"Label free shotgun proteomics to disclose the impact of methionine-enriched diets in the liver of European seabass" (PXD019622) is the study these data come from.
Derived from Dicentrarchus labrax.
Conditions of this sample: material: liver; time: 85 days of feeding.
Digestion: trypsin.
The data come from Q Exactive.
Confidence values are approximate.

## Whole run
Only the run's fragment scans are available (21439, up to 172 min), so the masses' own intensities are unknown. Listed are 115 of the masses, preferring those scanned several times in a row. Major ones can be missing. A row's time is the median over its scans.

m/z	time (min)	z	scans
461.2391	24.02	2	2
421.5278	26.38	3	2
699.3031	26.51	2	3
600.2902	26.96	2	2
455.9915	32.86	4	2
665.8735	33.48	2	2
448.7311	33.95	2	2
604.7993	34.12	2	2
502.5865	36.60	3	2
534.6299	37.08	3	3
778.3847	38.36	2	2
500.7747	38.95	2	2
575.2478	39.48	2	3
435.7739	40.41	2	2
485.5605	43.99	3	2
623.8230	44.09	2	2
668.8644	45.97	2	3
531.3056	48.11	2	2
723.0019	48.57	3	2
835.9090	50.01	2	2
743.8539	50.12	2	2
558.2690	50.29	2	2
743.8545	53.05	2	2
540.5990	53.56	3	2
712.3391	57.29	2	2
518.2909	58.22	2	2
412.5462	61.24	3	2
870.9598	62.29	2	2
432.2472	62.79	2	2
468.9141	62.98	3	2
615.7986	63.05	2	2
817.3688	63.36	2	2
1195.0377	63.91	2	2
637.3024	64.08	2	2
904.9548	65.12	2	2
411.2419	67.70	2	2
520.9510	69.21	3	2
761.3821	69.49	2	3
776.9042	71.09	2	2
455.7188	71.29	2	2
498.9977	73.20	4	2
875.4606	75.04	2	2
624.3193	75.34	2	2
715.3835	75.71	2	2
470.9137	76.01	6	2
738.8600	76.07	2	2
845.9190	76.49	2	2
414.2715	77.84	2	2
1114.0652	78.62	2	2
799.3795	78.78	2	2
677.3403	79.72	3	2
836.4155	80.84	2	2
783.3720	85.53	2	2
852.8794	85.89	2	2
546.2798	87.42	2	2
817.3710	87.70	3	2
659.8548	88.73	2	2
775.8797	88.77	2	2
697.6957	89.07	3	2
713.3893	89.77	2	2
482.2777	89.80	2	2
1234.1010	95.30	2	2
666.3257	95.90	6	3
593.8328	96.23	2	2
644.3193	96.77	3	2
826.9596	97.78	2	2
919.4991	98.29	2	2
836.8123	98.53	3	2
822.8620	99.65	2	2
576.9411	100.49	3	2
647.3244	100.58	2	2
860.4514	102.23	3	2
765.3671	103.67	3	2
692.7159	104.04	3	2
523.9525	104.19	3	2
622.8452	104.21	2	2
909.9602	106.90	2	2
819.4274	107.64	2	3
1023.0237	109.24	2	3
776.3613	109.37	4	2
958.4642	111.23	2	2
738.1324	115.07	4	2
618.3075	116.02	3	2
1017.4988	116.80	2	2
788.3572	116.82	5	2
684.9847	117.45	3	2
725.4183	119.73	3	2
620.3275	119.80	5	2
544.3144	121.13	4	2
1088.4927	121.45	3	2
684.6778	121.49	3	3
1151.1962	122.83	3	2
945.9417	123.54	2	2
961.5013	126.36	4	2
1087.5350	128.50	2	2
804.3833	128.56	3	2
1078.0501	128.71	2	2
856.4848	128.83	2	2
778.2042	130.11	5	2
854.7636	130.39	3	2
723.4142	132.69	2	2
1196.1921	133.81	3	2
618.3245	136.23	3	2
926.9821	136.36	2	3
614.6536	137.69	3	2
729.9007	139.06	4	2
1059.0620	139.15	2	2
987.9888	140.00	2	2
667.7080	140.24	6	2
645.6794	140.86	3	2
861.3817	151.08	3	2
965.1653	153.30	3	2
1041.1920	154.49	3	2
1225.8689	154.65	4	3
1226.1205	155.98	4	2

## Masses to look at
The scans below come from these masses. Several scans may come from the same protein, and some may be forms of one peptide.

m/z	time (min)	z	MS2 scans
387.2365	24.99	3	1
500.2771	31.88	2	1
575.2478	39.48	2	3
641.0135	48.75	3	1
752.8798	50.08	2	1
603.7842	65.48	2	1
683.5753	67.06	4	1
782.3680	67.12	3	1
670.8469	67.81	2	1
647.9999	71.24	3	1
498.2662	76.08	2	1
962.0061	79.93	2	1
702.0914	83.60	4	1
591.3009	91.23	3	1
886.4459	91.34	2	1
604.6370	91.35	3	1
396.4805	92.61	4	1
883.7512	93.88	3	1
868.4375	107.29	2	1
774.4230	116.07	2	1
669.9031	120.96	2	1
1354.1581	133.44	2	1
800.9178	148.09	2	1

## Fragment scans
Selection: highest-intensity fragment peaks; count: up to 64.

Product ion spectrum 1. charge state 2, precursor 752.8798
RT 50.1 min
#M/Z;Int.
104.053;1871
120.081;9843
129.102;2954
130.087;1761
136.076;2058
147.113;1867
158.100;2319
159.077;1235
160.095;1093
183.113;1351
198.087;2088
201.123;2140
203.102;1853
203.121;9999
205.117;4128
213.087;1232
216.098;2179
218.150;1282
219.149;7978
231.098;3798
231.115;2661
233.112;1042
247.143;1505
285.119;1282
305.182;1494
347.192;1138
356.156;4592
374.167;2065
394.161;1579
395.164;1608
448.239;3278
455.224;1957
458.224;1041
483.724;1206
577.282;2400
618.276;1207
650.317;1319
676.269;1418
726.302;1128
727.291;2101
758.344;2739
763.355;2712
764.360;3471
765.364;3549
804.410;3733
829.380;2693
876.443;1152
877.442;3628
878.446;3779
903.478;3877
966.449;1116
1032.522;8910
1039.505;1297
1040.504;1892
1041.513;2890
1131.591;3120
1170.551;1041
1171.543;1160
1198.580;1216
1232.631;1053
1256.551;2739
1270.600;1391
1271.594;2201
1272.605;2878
Fragment assignments: y(1) 147.11, y(3) 347.19, y(4) 448.24, y(5) 577.28, y(7) 804.41, y(8) 903.48, y(9) 1032.52, y(10) 1131.59, y(11) 1232.63, b(2) 159.08, b(4) 374.17, y(1)-H2O 129.10, y(1)-NH3 130.09, b(4)-H2O 356.16, b(5)-H2O 455.22, b(10)-H2O 1039.51, int NIET 458.22
Suggested sequence: ASNTVEVNIETAEK
Reliability: firm
Alternative assignments: -

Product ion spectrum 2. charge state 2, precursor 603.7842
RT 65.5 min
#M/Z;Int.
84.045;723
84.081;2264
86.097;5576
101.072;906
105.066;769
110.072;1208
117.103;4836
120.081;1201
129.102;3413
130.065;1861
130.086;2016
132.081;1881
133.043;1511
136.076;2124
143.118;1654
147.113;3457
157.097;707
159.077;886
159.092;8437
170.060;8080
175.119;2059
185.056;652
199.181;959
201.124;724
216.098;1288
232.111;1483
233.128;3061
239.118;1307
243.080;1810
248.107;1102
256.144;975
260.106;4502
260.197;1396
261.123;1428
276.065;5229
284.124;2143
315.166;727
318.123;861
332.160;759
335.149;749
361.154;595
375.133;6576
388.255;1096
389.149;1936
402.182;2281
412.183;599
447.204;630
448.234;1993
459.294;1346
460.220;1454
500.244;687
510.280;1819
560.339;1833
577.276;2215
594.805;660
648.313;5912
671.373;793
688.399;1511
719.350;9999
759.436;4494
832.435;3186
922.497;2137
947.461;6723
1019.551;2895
Fragment assignments: y(1) 175.12, y(2) 335.15, y(3) 448.23, y(4) 577.28, y(5) 648.31, y(6) 719.35, y(7) 832.44, y(8) 947.46, b(2) 260.11, b(3) 375.13, y(2)-NH3 318.12, a(2) 232.11, int C[+57.0215]DI 389.15, imm E-H2O 84.05, imm L/I 86.10, imm C(cam) 133.04
Suggested sequence: VC[+57.0215]DIAAELC[+57.0215]R
Reliability: firm
Alternative assignments: -

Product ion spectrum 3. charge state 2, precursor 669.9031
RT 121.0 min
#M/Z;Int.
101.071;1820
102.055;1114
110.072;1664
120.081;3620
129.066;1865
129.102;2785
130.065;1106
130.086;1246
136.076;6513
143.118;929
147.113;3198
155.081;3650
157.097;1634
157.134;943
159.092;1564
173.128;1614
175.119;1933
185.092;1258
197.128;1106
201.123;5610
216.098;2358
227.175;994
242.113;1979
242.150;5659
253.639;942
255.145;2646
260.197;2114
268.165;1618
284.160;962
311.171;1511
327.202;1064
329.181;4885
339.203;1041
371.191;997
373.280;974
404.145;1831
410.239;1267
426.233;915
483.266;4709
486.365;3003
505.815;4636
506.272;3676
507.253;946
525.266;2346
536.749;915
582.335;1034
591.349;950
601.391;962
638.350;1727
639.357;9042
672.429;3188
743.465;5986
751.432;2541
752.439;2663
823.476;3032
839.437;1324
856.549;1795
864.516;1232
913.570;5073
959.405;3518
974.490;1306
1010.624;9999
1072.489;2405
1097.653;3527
Fragment assignments: y(1) 147.11, y(2) 260.20, y(3) 373.28, y(4) 486.37, y(5) 601.39, y(6) 672.43, y(7) 743.47, y(8) 856.55, y(9) 913.57, y(10) 1010.62, y(10)^2+ 505.82, y(11) 1097.65, b(2) 129.07, b(3) 242.15, b(4) 329.18, b(5) 426.23, y(1)-H2O 129.10, y(1)-NH3 130.09, b(4)-H2O 311.17, a(2) 101.07, int SPG 242.11, int PGL 268.17, int PGLA 339.20, int LAAD 371.19, int PGLAA 410.24, int PGLAAD 525.27
Suggested sequence: GAISPGLAADLLLK
Reliability: firm
Alternative assignments: -

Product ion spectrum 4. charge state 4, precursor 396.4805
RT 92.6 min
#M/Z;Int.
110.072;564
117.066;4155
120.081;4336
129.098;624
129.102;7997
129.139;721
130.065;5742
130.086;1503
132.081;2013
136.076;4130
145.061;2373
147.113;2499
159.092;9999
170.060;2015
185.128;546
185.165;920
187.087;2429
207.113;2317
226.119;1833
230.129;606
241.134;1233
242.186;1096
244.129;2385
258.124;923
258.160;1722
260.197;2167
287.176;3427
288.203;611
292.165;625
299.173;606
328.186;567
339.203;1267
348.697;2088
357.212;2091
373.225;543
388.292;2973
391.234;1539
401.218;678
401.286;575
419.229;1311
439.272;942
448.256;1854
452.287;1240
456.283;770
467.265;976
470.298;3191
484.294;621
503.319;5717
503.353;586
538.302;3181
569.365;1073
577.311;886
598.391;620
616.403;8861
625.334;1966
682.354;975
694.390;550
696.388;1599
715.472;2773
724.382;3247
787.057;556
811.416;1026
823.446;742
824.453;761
Fragment assignments: no ion series assigned
Suggested sequence: no peptide assigned

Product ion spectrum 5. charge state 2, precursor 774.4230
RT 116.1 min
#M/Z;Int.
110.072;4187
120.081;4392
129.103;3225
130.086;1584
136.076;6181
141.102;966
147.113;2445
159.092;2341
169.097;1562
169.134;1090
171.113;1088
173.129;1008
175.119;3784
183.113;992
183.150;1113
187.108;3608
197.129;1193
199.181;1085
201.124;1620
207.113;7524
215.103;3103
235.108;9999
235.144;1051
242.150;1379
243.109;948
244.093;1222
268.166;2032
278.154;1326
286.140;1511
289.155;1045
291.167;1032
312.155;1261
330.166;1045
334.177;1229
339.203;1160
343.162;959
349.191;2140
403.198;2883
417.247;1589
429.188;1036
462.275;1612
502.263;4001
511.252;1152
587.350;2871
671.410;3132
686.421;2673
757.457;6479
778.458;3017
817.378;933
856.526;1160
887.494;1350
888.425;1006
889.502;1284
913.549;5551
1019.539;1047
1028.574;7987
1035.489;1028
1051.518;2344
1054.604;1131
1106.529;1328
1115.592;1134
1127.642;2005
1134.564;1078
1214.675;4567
Fragment assignments: y(1) 175.12, y(3) 417.25, y(5) 587.35, y(6) 686.42, y(7) 757.46, y(8) 856.53, y(9) 913.55, y(10) 1028.57, y(11) 1127.64, y(12) 1214.68, b(2) 235.11, b(3) 334.18, b(4)-H2O 403.20, b(5)-H2O 502.26, a(2) 207.11, int VS-H2O 169.10, int VA 171.11, int VS 187.11, int VD 215.10, int DGVA 343.16, imm Y 136.08
Suggested sequence: AYVSVDGVAVGILER
Reliability: firm
Alternative assignments: -

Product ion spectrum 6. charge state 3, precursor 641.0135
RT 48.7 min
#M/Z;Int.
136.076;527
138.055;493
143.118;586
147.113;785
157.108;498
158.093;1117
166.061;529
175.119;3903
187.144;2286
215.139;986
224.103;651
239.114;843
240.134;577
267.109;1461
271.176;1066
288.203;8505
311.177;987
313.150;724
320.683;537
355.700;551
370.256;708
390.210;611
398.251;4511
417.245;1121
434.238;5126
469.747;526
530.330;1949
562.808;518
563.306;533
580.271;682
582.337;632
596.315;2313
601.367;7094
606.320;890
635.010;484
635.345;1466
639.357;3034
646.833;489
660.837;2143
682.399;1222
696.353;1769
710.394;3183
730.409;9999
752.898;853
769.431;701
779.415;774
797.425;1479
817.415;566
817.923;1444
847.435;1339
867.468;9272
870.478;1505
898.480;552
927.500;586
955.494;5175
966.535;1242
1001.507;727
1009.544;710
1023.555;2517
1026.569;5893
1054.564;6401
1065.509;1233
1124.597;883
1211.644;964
Fragment assignments: no ion series assigned
Suggested sequence: unassigned

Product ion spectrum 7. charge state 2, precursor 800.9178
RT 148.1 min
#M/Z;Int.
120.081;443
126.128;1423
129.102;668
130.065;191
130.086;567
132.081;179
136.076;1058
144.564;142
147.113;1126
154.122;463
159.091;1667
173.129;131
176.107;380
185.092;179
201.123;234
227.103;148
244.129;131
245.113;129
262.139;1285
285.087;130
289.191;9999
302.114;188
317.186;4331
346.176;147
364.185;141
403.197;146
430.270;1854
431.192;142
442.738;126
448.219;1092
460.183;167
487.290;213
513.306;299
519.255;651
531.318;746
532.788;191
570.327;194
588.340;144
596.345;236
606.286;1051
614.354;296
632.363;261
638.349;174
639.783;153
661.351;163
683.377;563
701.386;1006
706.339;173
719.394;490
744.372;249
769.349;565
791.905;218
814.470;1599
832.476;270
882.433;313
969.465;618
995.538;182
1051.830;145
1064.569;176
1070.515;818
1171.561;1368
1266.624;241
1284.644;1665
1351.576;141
Fragment assignments: no ion series assigned
Suggested sequence: no confident match

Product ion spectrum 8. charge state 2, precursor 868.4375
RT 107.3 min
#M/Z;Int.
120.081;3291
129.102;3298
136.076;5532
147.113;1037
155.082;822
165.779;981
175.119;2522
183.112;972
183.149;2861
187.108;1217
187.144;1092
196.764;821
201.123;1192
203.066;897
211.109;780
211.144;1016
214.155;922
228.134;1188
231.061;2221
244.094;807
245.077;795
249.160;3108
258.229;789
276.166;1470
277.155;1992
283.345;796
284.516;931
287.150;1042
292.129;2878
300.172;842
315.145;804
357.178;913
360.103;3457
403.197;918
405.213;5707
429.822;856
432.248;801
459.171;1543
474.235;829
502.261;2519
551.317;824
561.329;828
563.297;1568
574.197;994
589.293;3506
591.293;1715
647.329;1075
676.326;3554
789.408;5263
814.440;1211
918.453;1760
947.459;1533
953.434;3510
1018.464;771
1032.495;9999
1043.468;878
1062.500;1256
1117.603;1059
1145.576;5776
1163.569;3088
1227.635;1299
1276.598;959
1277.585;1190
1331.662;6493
Fragment assignments: y(1) 175.12, y(2) 276.17, y(4) 502.26, y(5) 589.29, y(6) 676.33, y(7) 789.41, y(8) 918.45, y(9) 1032.50, y(10) 1145.58, b(2) 277.16, b(3) 405.21, b(4) 591.29, b(7) 947.46, b(11) 1331.66, a(2) 249.16, a(4) 563.30, int LS-H2O 183.11, int LS 201.12, int IN 228.13, int NE 244.09, int QW-CO 287.15, int YQ 292.13, int WI 300.17, int QW 315.15, int INE 357.18, imm Y 136.08
Suggested sequence: IYQWINELSSPETR
Reliability: firm
Alternative assignments: -

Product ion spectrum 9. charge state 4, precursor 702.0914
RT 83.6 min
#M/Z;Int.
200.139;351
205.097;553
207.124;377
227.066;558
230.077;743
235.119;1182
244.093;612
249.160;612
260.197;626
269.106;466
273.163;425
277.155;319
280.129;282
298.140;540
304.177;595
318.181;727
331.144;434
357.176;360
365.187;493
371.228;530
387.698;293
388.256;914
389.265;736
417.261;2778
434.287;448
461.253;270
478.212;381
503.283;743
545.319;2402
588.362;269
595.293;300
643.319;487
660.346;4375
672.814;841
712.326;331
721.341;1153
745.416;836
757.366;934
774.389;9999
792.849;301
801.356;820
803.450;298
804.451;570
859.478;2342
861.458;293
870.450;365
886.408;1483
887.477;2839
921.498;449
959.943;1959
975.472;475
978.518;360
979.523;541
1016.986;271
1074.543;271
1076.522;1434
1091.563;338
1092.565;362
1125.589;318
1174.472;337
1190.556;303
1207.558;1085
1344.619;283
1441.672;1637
Fragment assignments: y(2) 260.20, y(3) 388.26, y(4) 503.28, y(6) 745.42, y(8) 975.47, y(9) 1076.52, y(10) 1207.56, y(11) 1344.62, y(11)^2+ 672.81, y(12) 1441.67, y(12)^2+ 721.34, y(13)^2+ 801.36, y(15)^2+ 886.41, y(16)^2+ 959.94, b(2) 304.18, b(3) 417.26, b(4) 545.32, b(4)^2+ 273.16, b(5) 660.35, b(6) 774.39, b(6)^2+ 387.70, b(7) 887.48, b(9) 1091.56, y(3)-NH3 371.23, y(13)-NH3^2+ 792.85, b(5)-NH3 643.32, b(6)-NH3 757.37, b(7)-NH3 870.45, b(9)-NH3 1074.54, a(3) 389.27, a(7) 859.48, int FG 205.10, int PH-CO 207.12, int DN 230.08, int PH 235.12, int QD 244.09, int HM 269.11, int IFG 318.18, int GIC[+57.0215] 331.14, int IQD 357.18, int FGIC[+57.0215] 478.21, b(9) iso1 1092.57
Suggested sequence: RFIQDNIFGIC[+57.0215]PHMTDDNKDQLK
Reliability: firm
Alternative assignments: -

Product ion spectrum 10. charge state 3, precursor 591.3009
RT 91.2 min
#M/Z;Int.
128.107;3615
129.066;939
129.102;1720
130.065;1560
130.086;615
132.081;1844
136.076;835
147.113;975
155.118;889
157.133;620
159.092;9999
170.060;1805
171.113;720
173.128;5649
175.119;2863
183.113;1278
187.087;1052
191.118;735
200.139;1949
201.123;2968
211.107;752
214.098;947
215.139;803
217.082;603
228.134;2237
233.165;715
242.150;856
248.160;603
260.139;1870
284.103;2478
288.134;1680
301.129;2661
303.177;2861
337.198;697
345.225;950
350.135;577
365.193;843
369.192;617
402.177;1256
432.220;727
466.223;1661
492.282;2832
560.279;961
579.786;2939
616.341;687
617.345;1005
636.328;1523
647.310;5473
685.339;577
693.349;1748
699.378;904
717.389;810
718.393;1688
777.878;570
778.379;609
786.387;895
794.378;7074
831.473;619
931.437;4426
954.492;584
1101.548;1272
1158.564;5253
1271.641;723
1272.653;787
Fragment assignments: y(1) 175.12, y(2) 303.18, y(3) 432.22, y(4) 560.28, y(5) 647.31, y(6) 794.38, y(7) 931.44, y(7)^2+ 466.22, y(9) 1101.55, y(10) 1158.56, y(10)^2+ 579.79, y(11) 1271.64, y(11)^2+ 636.33, y(12)^2+ 693.35, y(13)^2+ 786.39, b(2) 201.12, y(13)-NH3^2+ 777.88, b(2)-H2O 183.11, b(3)-H2O 369.19, a(2) 173.13, int IG 171.11, int NI-CO 200.14, int NI 228.13, int TW-CO 260.14, int TW 288.13, int WN 301.13, int GGLH 365.19, int TWN 402.18, imm W 159.09, y(13)-NH3^2+ iso1 778.38, y(11) iso1 1272.65
Suggested sequence: VTWNIGGLHFSQEQR
Reliability: firm
Alternative assignments: -

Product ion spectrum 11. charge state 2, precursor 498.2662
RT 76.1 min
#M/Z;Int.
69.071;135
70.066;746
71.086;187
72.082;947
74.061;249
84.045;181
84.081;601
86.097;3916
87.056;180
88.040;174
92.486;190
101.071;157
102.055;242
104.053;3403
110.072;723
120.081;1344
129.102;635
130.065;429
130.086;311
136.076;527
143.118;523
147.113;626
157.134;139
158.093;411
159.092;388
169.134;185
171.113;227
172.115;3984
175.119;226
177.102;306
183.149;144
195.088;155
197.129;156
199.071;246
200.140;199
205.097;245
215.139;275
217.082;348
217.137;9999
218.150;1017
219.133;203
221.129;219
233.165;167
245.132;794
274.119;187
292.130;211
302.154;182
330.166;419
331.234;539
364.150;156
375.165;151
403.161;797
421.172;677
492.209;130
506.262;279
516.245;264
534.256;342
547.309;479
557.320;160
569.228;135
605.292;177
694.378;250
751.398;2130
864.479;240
Fragment assignments: y(1) 147.11, y(2) 218.15, y(3) 331.23, y(5) 547.31, y(6) 694.38, y(7) 751.40, y(8) 864.48, b(2) 245.13, b(3) 302.15, y(1)-H2O 129.10, y(1)-NH3 130.09, y(2)-H2O 200.14, a(2) 217.14, int IG-CO 143.12, int IG 171.11, int GF-CO 177.10, int SE-H2O 199.07, int GF 205.10, int SE 217.08, int GFS-H2O 274.12, int GFS 292.13, int SEI 330.17, int FSE 364.15, int GFSE 421.17, imm E-H2O 84.05, imm K-NH3 84.08, imm L/I 86.10, imm E 102.06, imm M 104.05, imm F 120.08
Suggested sequence: MIGFSEIAK
Reliability: firm
Alternative assignments: -

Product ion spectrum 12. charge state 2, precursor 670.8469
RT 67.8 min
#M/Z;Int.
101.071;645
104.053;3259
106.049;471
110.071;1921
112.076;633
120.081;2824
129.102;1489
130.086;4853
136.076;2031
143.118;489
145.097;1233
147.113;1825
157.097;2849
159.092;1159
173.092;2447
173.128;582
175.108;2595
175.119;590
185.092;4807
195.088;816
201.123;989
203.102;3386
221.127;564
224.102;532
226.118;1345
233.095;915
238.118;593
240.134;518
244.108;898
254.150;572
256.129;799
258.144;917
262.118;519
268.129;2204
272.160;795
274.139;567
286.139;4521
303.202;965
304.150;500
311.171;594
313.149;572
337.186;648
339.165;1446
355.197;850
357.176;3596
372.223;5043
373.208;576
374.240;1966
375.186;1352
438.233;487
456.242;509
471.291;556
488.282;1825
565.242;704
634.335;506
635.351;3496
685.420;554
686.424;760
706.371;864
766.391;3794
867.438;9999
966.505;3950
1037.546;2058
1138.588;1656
Fragment assignments: y(1) 147.11, y(3) 303.20, y(4) 374.24, y(5) 488.28, y(6) 635.35, y(7) 766.39, y(8) 867.44, y(9) 966.51, y(10) 1037.55, y(11) 1138.59, b(2) 203.10, b(3) 304.15, b(4) 375.19, y(1)-H2O 129.10, y(1)-NH3 130.09, b(2)-H2O 185.09, b(3)-H2O 286.14, b(4)-H2O 357.18, b(5)-H2O 456.24, a(2) 175.11, int TA-CO 145.10, int GV 157.10, int TA 173.09, int VT-CO 173.13, int VT 201.12, int TM 233.10, int TAV-H2O 254.15, int TTA-H2O 256.13, int FN 262.12, int TAV 272.16, int TTA 274.14, int TTAV 373.21, imm M 104.05, imm F 120.08
Suggested sequence: TTTAVTMFNAGVK
Reliability: firm
Alternative assignments: -

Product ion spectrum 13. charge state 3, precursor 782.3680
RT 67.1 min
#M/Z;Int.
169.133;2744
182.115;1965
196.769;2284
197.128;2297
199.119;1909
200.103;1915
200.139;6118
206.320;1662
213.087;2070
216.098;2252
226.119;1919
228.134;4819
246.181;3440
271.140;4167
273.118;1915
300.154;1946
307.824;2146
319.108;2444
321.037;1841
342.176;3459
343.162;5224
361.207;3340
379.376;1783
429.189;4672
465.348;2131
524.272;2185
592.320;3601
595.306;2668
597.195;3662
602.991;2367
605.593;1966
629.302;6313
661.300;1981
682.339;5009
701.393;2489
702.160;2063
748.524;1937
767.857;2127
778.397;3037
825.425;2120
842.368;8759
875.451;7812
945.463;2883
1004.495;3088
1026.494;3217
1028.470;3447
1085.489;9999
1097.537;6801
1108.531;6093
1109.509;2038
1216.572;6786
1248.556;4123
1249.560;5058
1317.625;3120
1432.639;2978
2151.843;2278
Fragment assignments: y(2) 246.18, y(3) 361.21, y(4) 524.27, y(5) 595.31, y(6) 682.34, y(7) 842.37, y(9) 1028.47, y(10) 1085.49, y(11) 1248.56, b(3) 429.19, b(5) 629.30, b(7) 825.43, b(10) 1026.49, b(11) 1097.54, b(13) 1317.63, int SGA 216.10, int GSGA 273.12, int C[+57.0215]SA 319.11, y(11) iso1 1249.56
Suggested sequence: YQHLSPVGSGAYGSVC[+57.0215]SAYDVK
Reliability: firm
Alternative assignments: -

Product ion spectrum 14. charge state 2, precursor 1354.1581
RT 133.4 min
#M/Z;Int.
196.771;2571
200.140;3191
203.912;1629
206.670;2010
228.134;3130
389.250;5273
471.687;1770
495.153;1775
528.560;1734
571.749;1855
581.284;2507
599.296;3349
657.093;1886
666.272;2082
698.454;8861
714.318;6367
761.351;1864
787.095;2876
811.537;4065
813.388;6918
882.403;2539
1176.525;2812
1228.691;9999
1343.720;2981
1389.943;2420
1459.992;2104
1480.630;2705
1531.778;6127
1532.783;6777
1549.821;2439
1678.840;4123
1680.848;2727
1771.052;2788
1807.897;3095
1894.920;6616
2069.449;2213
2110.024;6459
Fragment assignments: y(3) 389.25, y(6) 698.45, y(7) 811.54, y(12) 1228.69, y(13) 1343.72, y(15) 1531.78, y(16) 1678.84, y(17) 1807.90, y(18) 1894.92, b(2) 228.13, b(5) 599.30, b(6) 714.32, b(7) 813.39, b(10) 1176.53, b(5)-H2O 581.28, b(8)-H2O 882.40, a(2) 200.14, y(15) iso1 1532.78
Suggested sequence: NIFSHDVSEFGMDGSSGELPLVTIR
Reliability: firm
Alternative assignments: -

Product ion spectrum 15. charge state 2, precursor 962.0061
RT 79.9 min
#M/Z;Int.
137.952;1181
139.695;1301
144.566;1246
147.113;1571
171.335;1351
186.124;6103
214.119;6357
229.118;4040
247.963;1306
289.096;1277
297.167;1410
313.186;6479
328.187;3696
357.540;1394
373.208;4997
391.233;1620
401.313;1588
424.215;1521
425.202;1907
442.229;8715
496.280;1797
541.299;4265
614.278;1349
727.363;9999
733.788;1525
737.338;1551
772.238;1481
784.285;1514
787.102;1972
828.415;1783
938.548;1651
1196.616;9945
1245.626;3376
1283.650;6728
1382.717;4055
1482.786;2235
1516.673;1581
Fragment assignments: y(1) 147.11, y(3) 373.21, y(6) 727.36, y(7) 828.42, y(11) 1196.62, y(12) 1283.65, y(13) 1382.72, b(2) 214.12, b(3) 313.19, b(4) 442.23, b(5) 541.30, b(4)-H2O 424.22, b(4)-NH3 425.20, a(2) 186.12, int VE 229.12, int VVE 328.19
Suggested sequence: NVVEVVSPSLATPEQPEK
Reliability: firm
Alternative assignments: -

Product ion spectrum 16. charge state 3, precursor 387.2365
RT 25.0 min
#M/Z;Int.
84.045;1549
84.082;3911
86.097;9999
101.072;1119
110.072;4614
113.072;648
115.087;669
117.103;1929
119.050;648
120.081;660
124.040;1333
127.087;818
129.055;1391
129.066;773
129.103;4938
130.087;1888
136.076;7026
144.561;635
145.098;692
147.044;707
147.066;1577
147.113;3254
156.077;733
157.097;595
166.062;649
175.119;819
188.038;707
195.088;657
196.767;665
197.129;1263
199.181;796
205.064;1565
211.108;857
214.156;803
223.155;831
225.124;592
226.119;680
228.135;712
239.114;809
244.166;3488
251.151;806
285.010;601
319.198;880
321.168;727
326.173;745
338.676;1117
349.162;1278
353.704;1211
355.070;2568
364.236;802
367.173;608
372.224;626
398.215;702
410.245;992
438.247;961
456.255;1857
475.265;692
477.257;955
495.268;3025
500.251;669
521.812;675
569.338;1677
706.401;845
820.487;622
Fragment assignments: y(1) 147.11, y(3) 319.20, y(4) 456.26, y(5) 569.34, y(6) 706.40, y(6)^2+ 353.70, y(7)^2+ 410.25, b(2) 228.14, y(1)-H2O 129.10, y(1)-NH3 130.09, y(4)-H2O 438.25, y(9)-H2O^2+ 521.81, b(2)-NH3 211.11, int ILH 364.24, imm Q-NH3 84.05, imm K-NH3 84.08, imm L/I 86.10, imm Q 101.07, imm H 110.07
Suggested sequence: VQILHIHTAK
Reliability: firm
Alternative assignments: -

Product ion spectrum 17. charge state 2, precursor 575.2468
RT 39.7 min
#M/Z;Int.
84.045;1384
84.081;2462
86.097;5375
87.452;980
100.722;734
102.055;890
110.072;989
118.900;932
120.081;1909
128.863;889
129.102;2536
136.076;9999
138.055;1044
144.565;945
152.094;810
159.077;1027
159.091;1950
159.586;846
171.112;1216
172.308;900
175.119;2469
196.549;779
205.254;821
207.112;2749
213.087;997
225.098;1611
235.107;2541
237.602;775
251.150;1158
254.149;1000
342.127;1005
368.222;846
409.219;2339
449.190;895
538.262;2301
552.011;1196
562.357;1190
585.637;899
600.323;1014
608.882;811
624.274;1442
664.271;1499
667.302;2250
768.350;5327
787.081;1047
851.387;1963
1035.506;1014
Fragment assignments: y(1) 175.12, y(3) 409.22, y(4) 538.26, y(5) 667.30, y(6) 768.35, b(2) 235.11, y(7)-CH4SO 851.39, y(7)-H2O^2+ 449.19, a(2) 207.11, imm E-H2O 84.05, imm E 102.06, imm F 120.08, imm Y 136.08
Suggested sequence: YAM[+15.9949]TEEFSR
Reliability: firm
Alternative assignments: -

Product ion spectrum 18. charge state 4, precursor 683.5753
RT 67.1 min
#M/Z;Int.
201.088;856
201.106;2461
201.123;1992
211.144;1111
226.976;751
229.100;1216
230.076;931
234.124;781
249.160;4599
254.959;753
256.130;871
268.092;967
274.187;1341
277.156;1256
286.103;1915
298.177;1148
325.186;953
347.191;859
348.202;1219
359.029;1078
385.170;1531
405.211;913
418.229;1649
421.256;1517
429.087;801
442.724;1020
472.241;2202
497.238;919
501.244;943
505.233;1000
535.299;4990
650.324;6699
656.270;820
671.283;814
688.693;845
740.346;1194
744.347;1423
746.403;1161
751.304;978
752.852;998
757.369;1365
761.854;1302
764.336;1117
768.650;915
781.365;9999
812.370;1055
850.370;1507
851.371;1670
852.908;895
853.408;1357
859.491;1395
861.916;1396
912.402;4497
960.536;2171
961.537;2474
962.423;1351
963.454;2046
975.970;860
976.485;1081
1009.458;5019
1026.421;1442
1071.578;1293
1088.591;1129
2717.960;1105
Fragment assignments: y(2) 274.19, y(3) 421.26, y(4) 535.30, y(5) 650.32, y(6) 781.37, y(7) 912.40, y(8) 1009.46, y(8)^2+ 505.23, b(2) 201.12, b(3) 298.18, b(15)^2+ 861.92, b(17)^2+ 975.97, y(6)-NH3 764.34, y(16)-NH3^2+ 962.42, b(15)-H2O^2+ 852.91, b(15)-NH3^2+ 853.41, int PM-CO 201.11, int IP 211.14, int PM 229.10, int DN 230.08, int PLH 348.20
Suggested sequence: SIPLHNETQRPC[+57.0215]TSTPMMDNFVR
Reliability: good
Alternative assignments: -
Probably co-isolated: YLQTLNTIAAEK (2+), giving b(2) 277.16, y(3) 347.19, b(3) 405.21, y(4) 418.23, y(7) 746.40, y(8) 859.49, y(9) 960.54, y(10) 1088.59

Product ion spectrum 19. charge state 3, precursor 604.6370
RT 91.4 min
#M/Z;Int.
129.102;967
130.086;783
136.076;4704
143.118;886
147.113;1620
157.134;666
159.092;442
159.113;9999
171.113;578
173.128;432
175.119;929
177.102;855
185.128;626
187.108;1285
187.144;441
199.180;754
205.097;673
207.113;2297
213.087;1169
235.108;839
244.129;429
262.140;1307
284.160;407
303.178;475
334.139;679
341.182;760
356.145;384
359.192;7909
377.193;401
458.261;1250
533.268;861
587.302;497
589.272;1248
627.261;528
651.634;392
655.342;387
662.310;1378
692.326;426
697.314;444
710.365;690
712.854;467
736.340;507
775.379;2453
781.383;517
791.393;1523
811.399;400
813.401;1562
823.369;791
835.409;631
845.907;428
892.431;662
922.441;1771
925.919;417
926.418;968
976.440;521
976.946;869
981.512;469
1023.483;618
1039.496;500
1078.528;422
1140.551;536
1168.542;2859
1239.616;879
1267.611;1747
Fragment assignments: y(1) 147.11, y(2) 262.14, y(3) 359.19, y(4) 458.26, y(5) 587.30, y(7) 791.39, y(14)^2+ 813.40, b(2) 187.11, b(3) 244.13, b(7) 775.38, b(8) 922.44, b(10) 1078.53, y(1)-H2O 129.10, y(1)-NH3 130.09, y(3)-H2O 341.18, a(2) 159.11, int GF-CO 177.10, int GF 205.10, int PD 213.09, int GFE 334.14, int GYR 377.19, imm Y 136.08
Suggested sequence: SVGYRPDFVGFEVPDK
Reliability: firm
Alternative assignments: -

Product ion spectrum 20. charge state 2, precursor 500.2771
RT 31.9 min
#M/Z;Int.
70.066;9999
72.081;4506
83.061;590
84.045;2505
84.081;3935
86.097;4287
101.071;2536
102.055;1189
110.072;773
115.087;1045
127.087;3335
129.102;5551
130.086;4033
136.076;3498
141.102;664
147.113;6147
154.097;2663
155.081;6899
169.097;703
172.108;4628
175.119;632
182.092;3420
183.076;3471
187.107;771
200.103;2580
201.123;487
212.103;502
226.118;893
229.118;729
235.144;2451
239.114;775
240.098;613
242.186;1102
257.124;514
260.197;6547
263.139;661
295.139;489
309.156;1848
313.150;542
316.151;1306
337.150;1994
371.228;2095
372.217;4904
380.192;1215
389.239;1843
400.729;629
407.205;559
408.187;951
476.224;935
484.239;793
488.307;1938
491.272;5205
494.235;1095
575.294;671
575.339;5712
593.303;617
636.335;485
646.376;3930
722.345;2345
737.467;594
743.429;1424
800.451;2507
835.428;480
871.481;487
Fragment assignments: y(1) 147.11, y(2) 260.20, y(3) 389.24, y(4) 488.31, y(5) 575.34, y(6) 646.38, y(7) 743.43, y(7)^2+ 372.22, y(8) 800.45, y(8)^2+ 400.73, y(9) 871.48, b(2) 200.10, b(3) 257.12, y(1)-H2O 129.10, y(1)-NH3 130.09, y(2)-H2O 242.19, y(3)-H2O 371.23, b(2)-H2O 182.09, b(2)-NH3 183.08, b(3)-H2O 239.11, b(3)-NH3 240.10, b(4)-NH3 337.15, b(5)-H2O 407.21, b(5)-NH3 408.19, b(6)-H2O 494.24, b(7)-H2O 593.30, b(8)-H2O 722.35, b(9)-H2O 835.43, a(1) 101.07, a(2) 172.11, prec-H2O^2+ 491.27, int GP-CO 127.09, int PA-CO 141.10, int GP 155.08, int PA 169.10, int SV 187.11, int VE-CO 201.12, int AGP 226.12, int VE 229.12, int GPAS 313.15, int SVE 316.15, int PASVE 484.24, imm P 70.07, imm V 72.08, imm E-H2O 84.05, imm K-NH3 84.08, imm L/I 86.10, imm E 102.06
Suggested sequence: QAGPASVELK
Reliability: firm
Alternative assignments: -

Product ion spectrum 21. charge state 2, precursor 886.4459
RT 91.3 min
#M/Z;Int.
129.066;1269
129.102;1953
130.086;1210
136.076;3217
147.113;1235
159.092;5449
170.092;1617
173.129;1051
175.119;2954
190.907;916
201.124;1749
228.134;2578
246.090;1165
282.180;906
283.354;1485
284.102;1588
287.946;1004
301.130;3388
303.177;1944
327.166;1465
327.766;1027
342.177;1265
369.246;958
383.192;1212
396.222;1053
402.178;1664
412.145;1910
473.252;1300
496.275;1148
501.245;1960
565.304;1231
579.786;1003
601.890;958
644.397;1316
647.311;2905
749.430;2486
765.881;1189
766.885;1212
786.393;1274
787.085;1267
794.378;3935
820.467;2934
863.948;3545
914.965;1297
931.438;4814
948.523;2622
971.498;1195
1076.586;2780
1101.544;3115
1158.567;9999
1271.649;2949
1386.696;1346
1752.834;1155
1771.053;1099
The same neutral mass as scan 10, at another charge and at about the same time. The peaks in common include that scan's y(5), y(6), y(7), y(9), y(10), y(10)^2+, y(11) and y(13)^2+.
Fragment assignments: y(1) 175.12, y(2) 303.18, y(5) 647.31, y(6) 794.38, y(7) 931.44, y(9) 1101.54, y(10) 1158.57, y(10)^2+ 579.79, y(11) 1271.65, y(13)^2+ 786.39, b(2) 201.12, b(4) 501.25, a(2) 173.13, a(4) 473.25, int NI 228.13, int WN 301.13, int NIGG 342.18, int TWN 402.18, imm W 159.09
Suggested sequence: VTWNIGGLHFSQEQR
Reliability: firm
Alternative assignments: -

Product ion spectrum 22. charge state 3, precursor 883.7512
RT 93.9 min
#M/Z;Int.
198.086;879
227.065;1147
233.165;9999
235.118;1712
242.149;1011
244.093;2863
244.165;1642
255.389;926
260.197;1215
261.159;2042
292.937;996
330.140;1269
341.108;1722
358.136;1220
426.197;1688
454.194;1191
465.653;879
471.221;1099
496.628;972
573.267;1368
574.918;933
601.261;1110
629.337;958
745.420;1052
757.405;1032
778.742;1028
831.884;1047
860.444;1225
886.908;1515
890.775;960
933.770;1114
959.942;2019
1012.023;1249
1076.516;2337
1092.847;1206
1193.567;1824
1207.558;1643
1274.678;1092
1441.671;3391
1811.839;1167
Relative to scan 9, the neutral mass is about 156.10 Da lighter. Shared peaks include that scan's y(2), y(6), y(9), y(10), y(12) and y(16)^2+. Shifted by that mass: that scan's b(3) to 261.16 (b(2) here).
Fragment assignments: y(2) 260.20, y(6) 745.42, y(7) 860.44, y(9) 1076.52, y(10) 1207.56, y(12) 1441.67, y(16)^2+ 959.94, b(2) 261.16, b(5)-NH3 601.26, a(2) 233.17, int PH 235.12, int IQ 242.15, int QD 244.09, int QDN 358.14, int IQDN 471.22
Suggested sequence: FIQDNIFGIC[+57.0215]PHMTDDNKDQLK
Reliability: good
Alternative assignments: -

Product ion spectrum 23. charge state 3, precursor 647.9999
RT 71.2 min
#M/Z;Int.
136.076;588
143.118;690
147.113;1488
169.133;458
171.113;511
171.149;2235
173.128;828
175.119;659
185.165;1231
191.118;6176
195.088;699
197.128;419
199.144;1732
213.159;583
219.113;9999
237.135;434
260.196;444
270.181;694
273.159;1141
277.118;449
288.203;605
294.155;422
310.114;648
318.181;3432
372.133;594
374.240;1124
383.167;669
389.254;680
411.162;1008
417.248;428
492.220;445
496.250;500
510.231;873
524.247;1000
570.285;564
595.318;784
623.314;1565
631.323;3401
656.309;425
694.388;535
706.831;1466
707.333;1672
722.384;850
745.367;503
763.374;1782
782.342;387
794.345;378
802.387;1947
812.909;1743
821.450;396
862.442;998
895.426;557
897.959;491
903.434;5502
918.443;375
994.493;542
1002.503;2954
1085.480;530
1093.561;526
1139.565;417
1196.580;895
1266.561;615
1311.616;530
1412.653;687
Fragment assignments: y(1) 147.11, y(2) 260.20, y(4) 374.24, y(6) 631.32, y(7) 745.37, y(8) 802.39, y(9) 903.43, y(10) 1002.50, y(11) 1139.57, y(11)^2+ 570.29, y(12) 1196.58, y(13) 1311.62, y(13)^2+ 656.31, y(14) 1412.65, y(14)^2+ 706.83, y(15)^2+ 763.37, y(16)^2+ 812.91, y(17)^2+ 862.44, y(18)^2+ 897.96, b(2) 219.11, b(3) 318.18, b(4) 417.25, a(2) 191.12, a(4) 389.25, int AV-CO 143.12, int AV 171.11, int VV-CO 171.15, int VI-CO 185.17, int GH 195.09, int VV 199.14, int VI 213.16, int HV 237.14, int AVV 270.18, int GHV 294.16, int DGH 310.11, int NPC[+57.0215] 372.13, int TDGH 411.16, y(14)^2+ iso1 707.33
Suggested sequence: FAVVITDGHVTGNPC[+57.0215]GGIK
Reliability: firm
Alternative assignments: -

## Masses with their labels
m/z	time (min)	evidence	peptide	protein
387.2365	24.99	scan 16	VQILHIHTAK	Vesicle-fusing ATPase (A0A8C4I641)
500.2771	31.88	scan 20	QAGPASVELK	pdia3
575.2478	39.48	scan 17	YAM[+15.9949]TEEFSR	pdia3
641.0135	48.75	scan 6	unlabelled	-
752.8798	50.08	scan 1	ASNTVEVNIETAEK	Vesicle-fusing ATPase (A0A8C4I641)
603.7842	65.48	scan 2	VC[+57.0215]DIAAELC[+57.0215]R	kpnb3
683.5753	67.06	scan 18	SIPLHNETQRPC[+57.0215]TSTPMMDNFVR	usp10
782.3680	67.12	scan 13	YQHLSPVGSGAYGSVC[+57.0215]SAYDVK	MAPK14A
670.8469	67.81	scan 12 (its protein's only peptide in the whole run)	TTTAVTMFNAGVK	Peptidase M20 domain containing 1, tandem duplicate 2 (A0A8P4FW48) (rests on one peptide)
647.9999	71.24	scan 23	FAVVITDGHVTGNPC[+57.0215]GGIK	Collagen alpha-2(VI) chain (A0A8C4IHD7)
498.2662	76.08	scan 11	MIGFSEIAK	Vesicle-fusing ATPase (A0A8C4I641)
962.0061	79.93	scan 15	NVVEVVSPSLATPEQPEK	usp10
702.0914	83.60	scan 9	RFIQDNIFGIC[+57.0215]PHMTDDNKDQLK	pdia3
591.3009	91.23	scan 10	VTWNIGGLHFSQEQR	Collagen alpha-2(VI) chain (A0A8C4IHD7)
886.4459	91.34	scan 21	VTWNIGGLHFSQEQR	Collagen alpha-2(VI) chain (A0A8C4IHD7)
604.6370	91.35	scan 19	SVGYRPDFVGFEVPDK	hprt1
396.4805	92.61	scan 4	unlabelled	-
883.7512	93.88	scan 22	FIQDNIFGIC[+57.0215]PHMTDDNKDQLK	pdia3
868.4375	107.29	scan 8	IYQWINELSSPETR	CCR4-NOT transcription complex subunit 9 (A0A8P4GB14)
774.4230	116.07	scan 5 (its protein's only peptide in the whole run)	AYVSVDGVAVGILER	glb1 (rests on one peptide)
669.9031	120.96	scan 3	GAISPGLAADLLLK	mmaa
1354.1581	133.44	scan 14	NIFSHDVSEFGMDGSSGELPLVTIR	pdia3
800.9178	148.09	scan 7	unlabelled	-

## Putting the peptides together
- Scans 1, 11 and 16: 3 peptides of Vesicle-fusing ATPase (A0A8C4I641). These scans cover residues 403-412, 458-471 and 572-580 of its 856 residues.
- Scans 9, 14, 17, 20 and 22: 5 peptides of Protein disulfide-isomerase (pdia3, A0A8C4DMZ4). These scans cover residues 128-137, 231-253, 302-326 and 333-341 of its 508 residues.
- Scans 10, 21 and 23: 2 peptides of Collagen alpha-2(VI) chain (A0A8C4IHD7). These scans cover residues 85-99 and 149-167 of its 1029 residues.
- Scans 15 and 18: 2 peptides of Ubiquitin carboxyl-terminal hydrolase (usp10, A0A8C4NS74). These scans cover residues 441-458 and 527-549 of its 882 residues.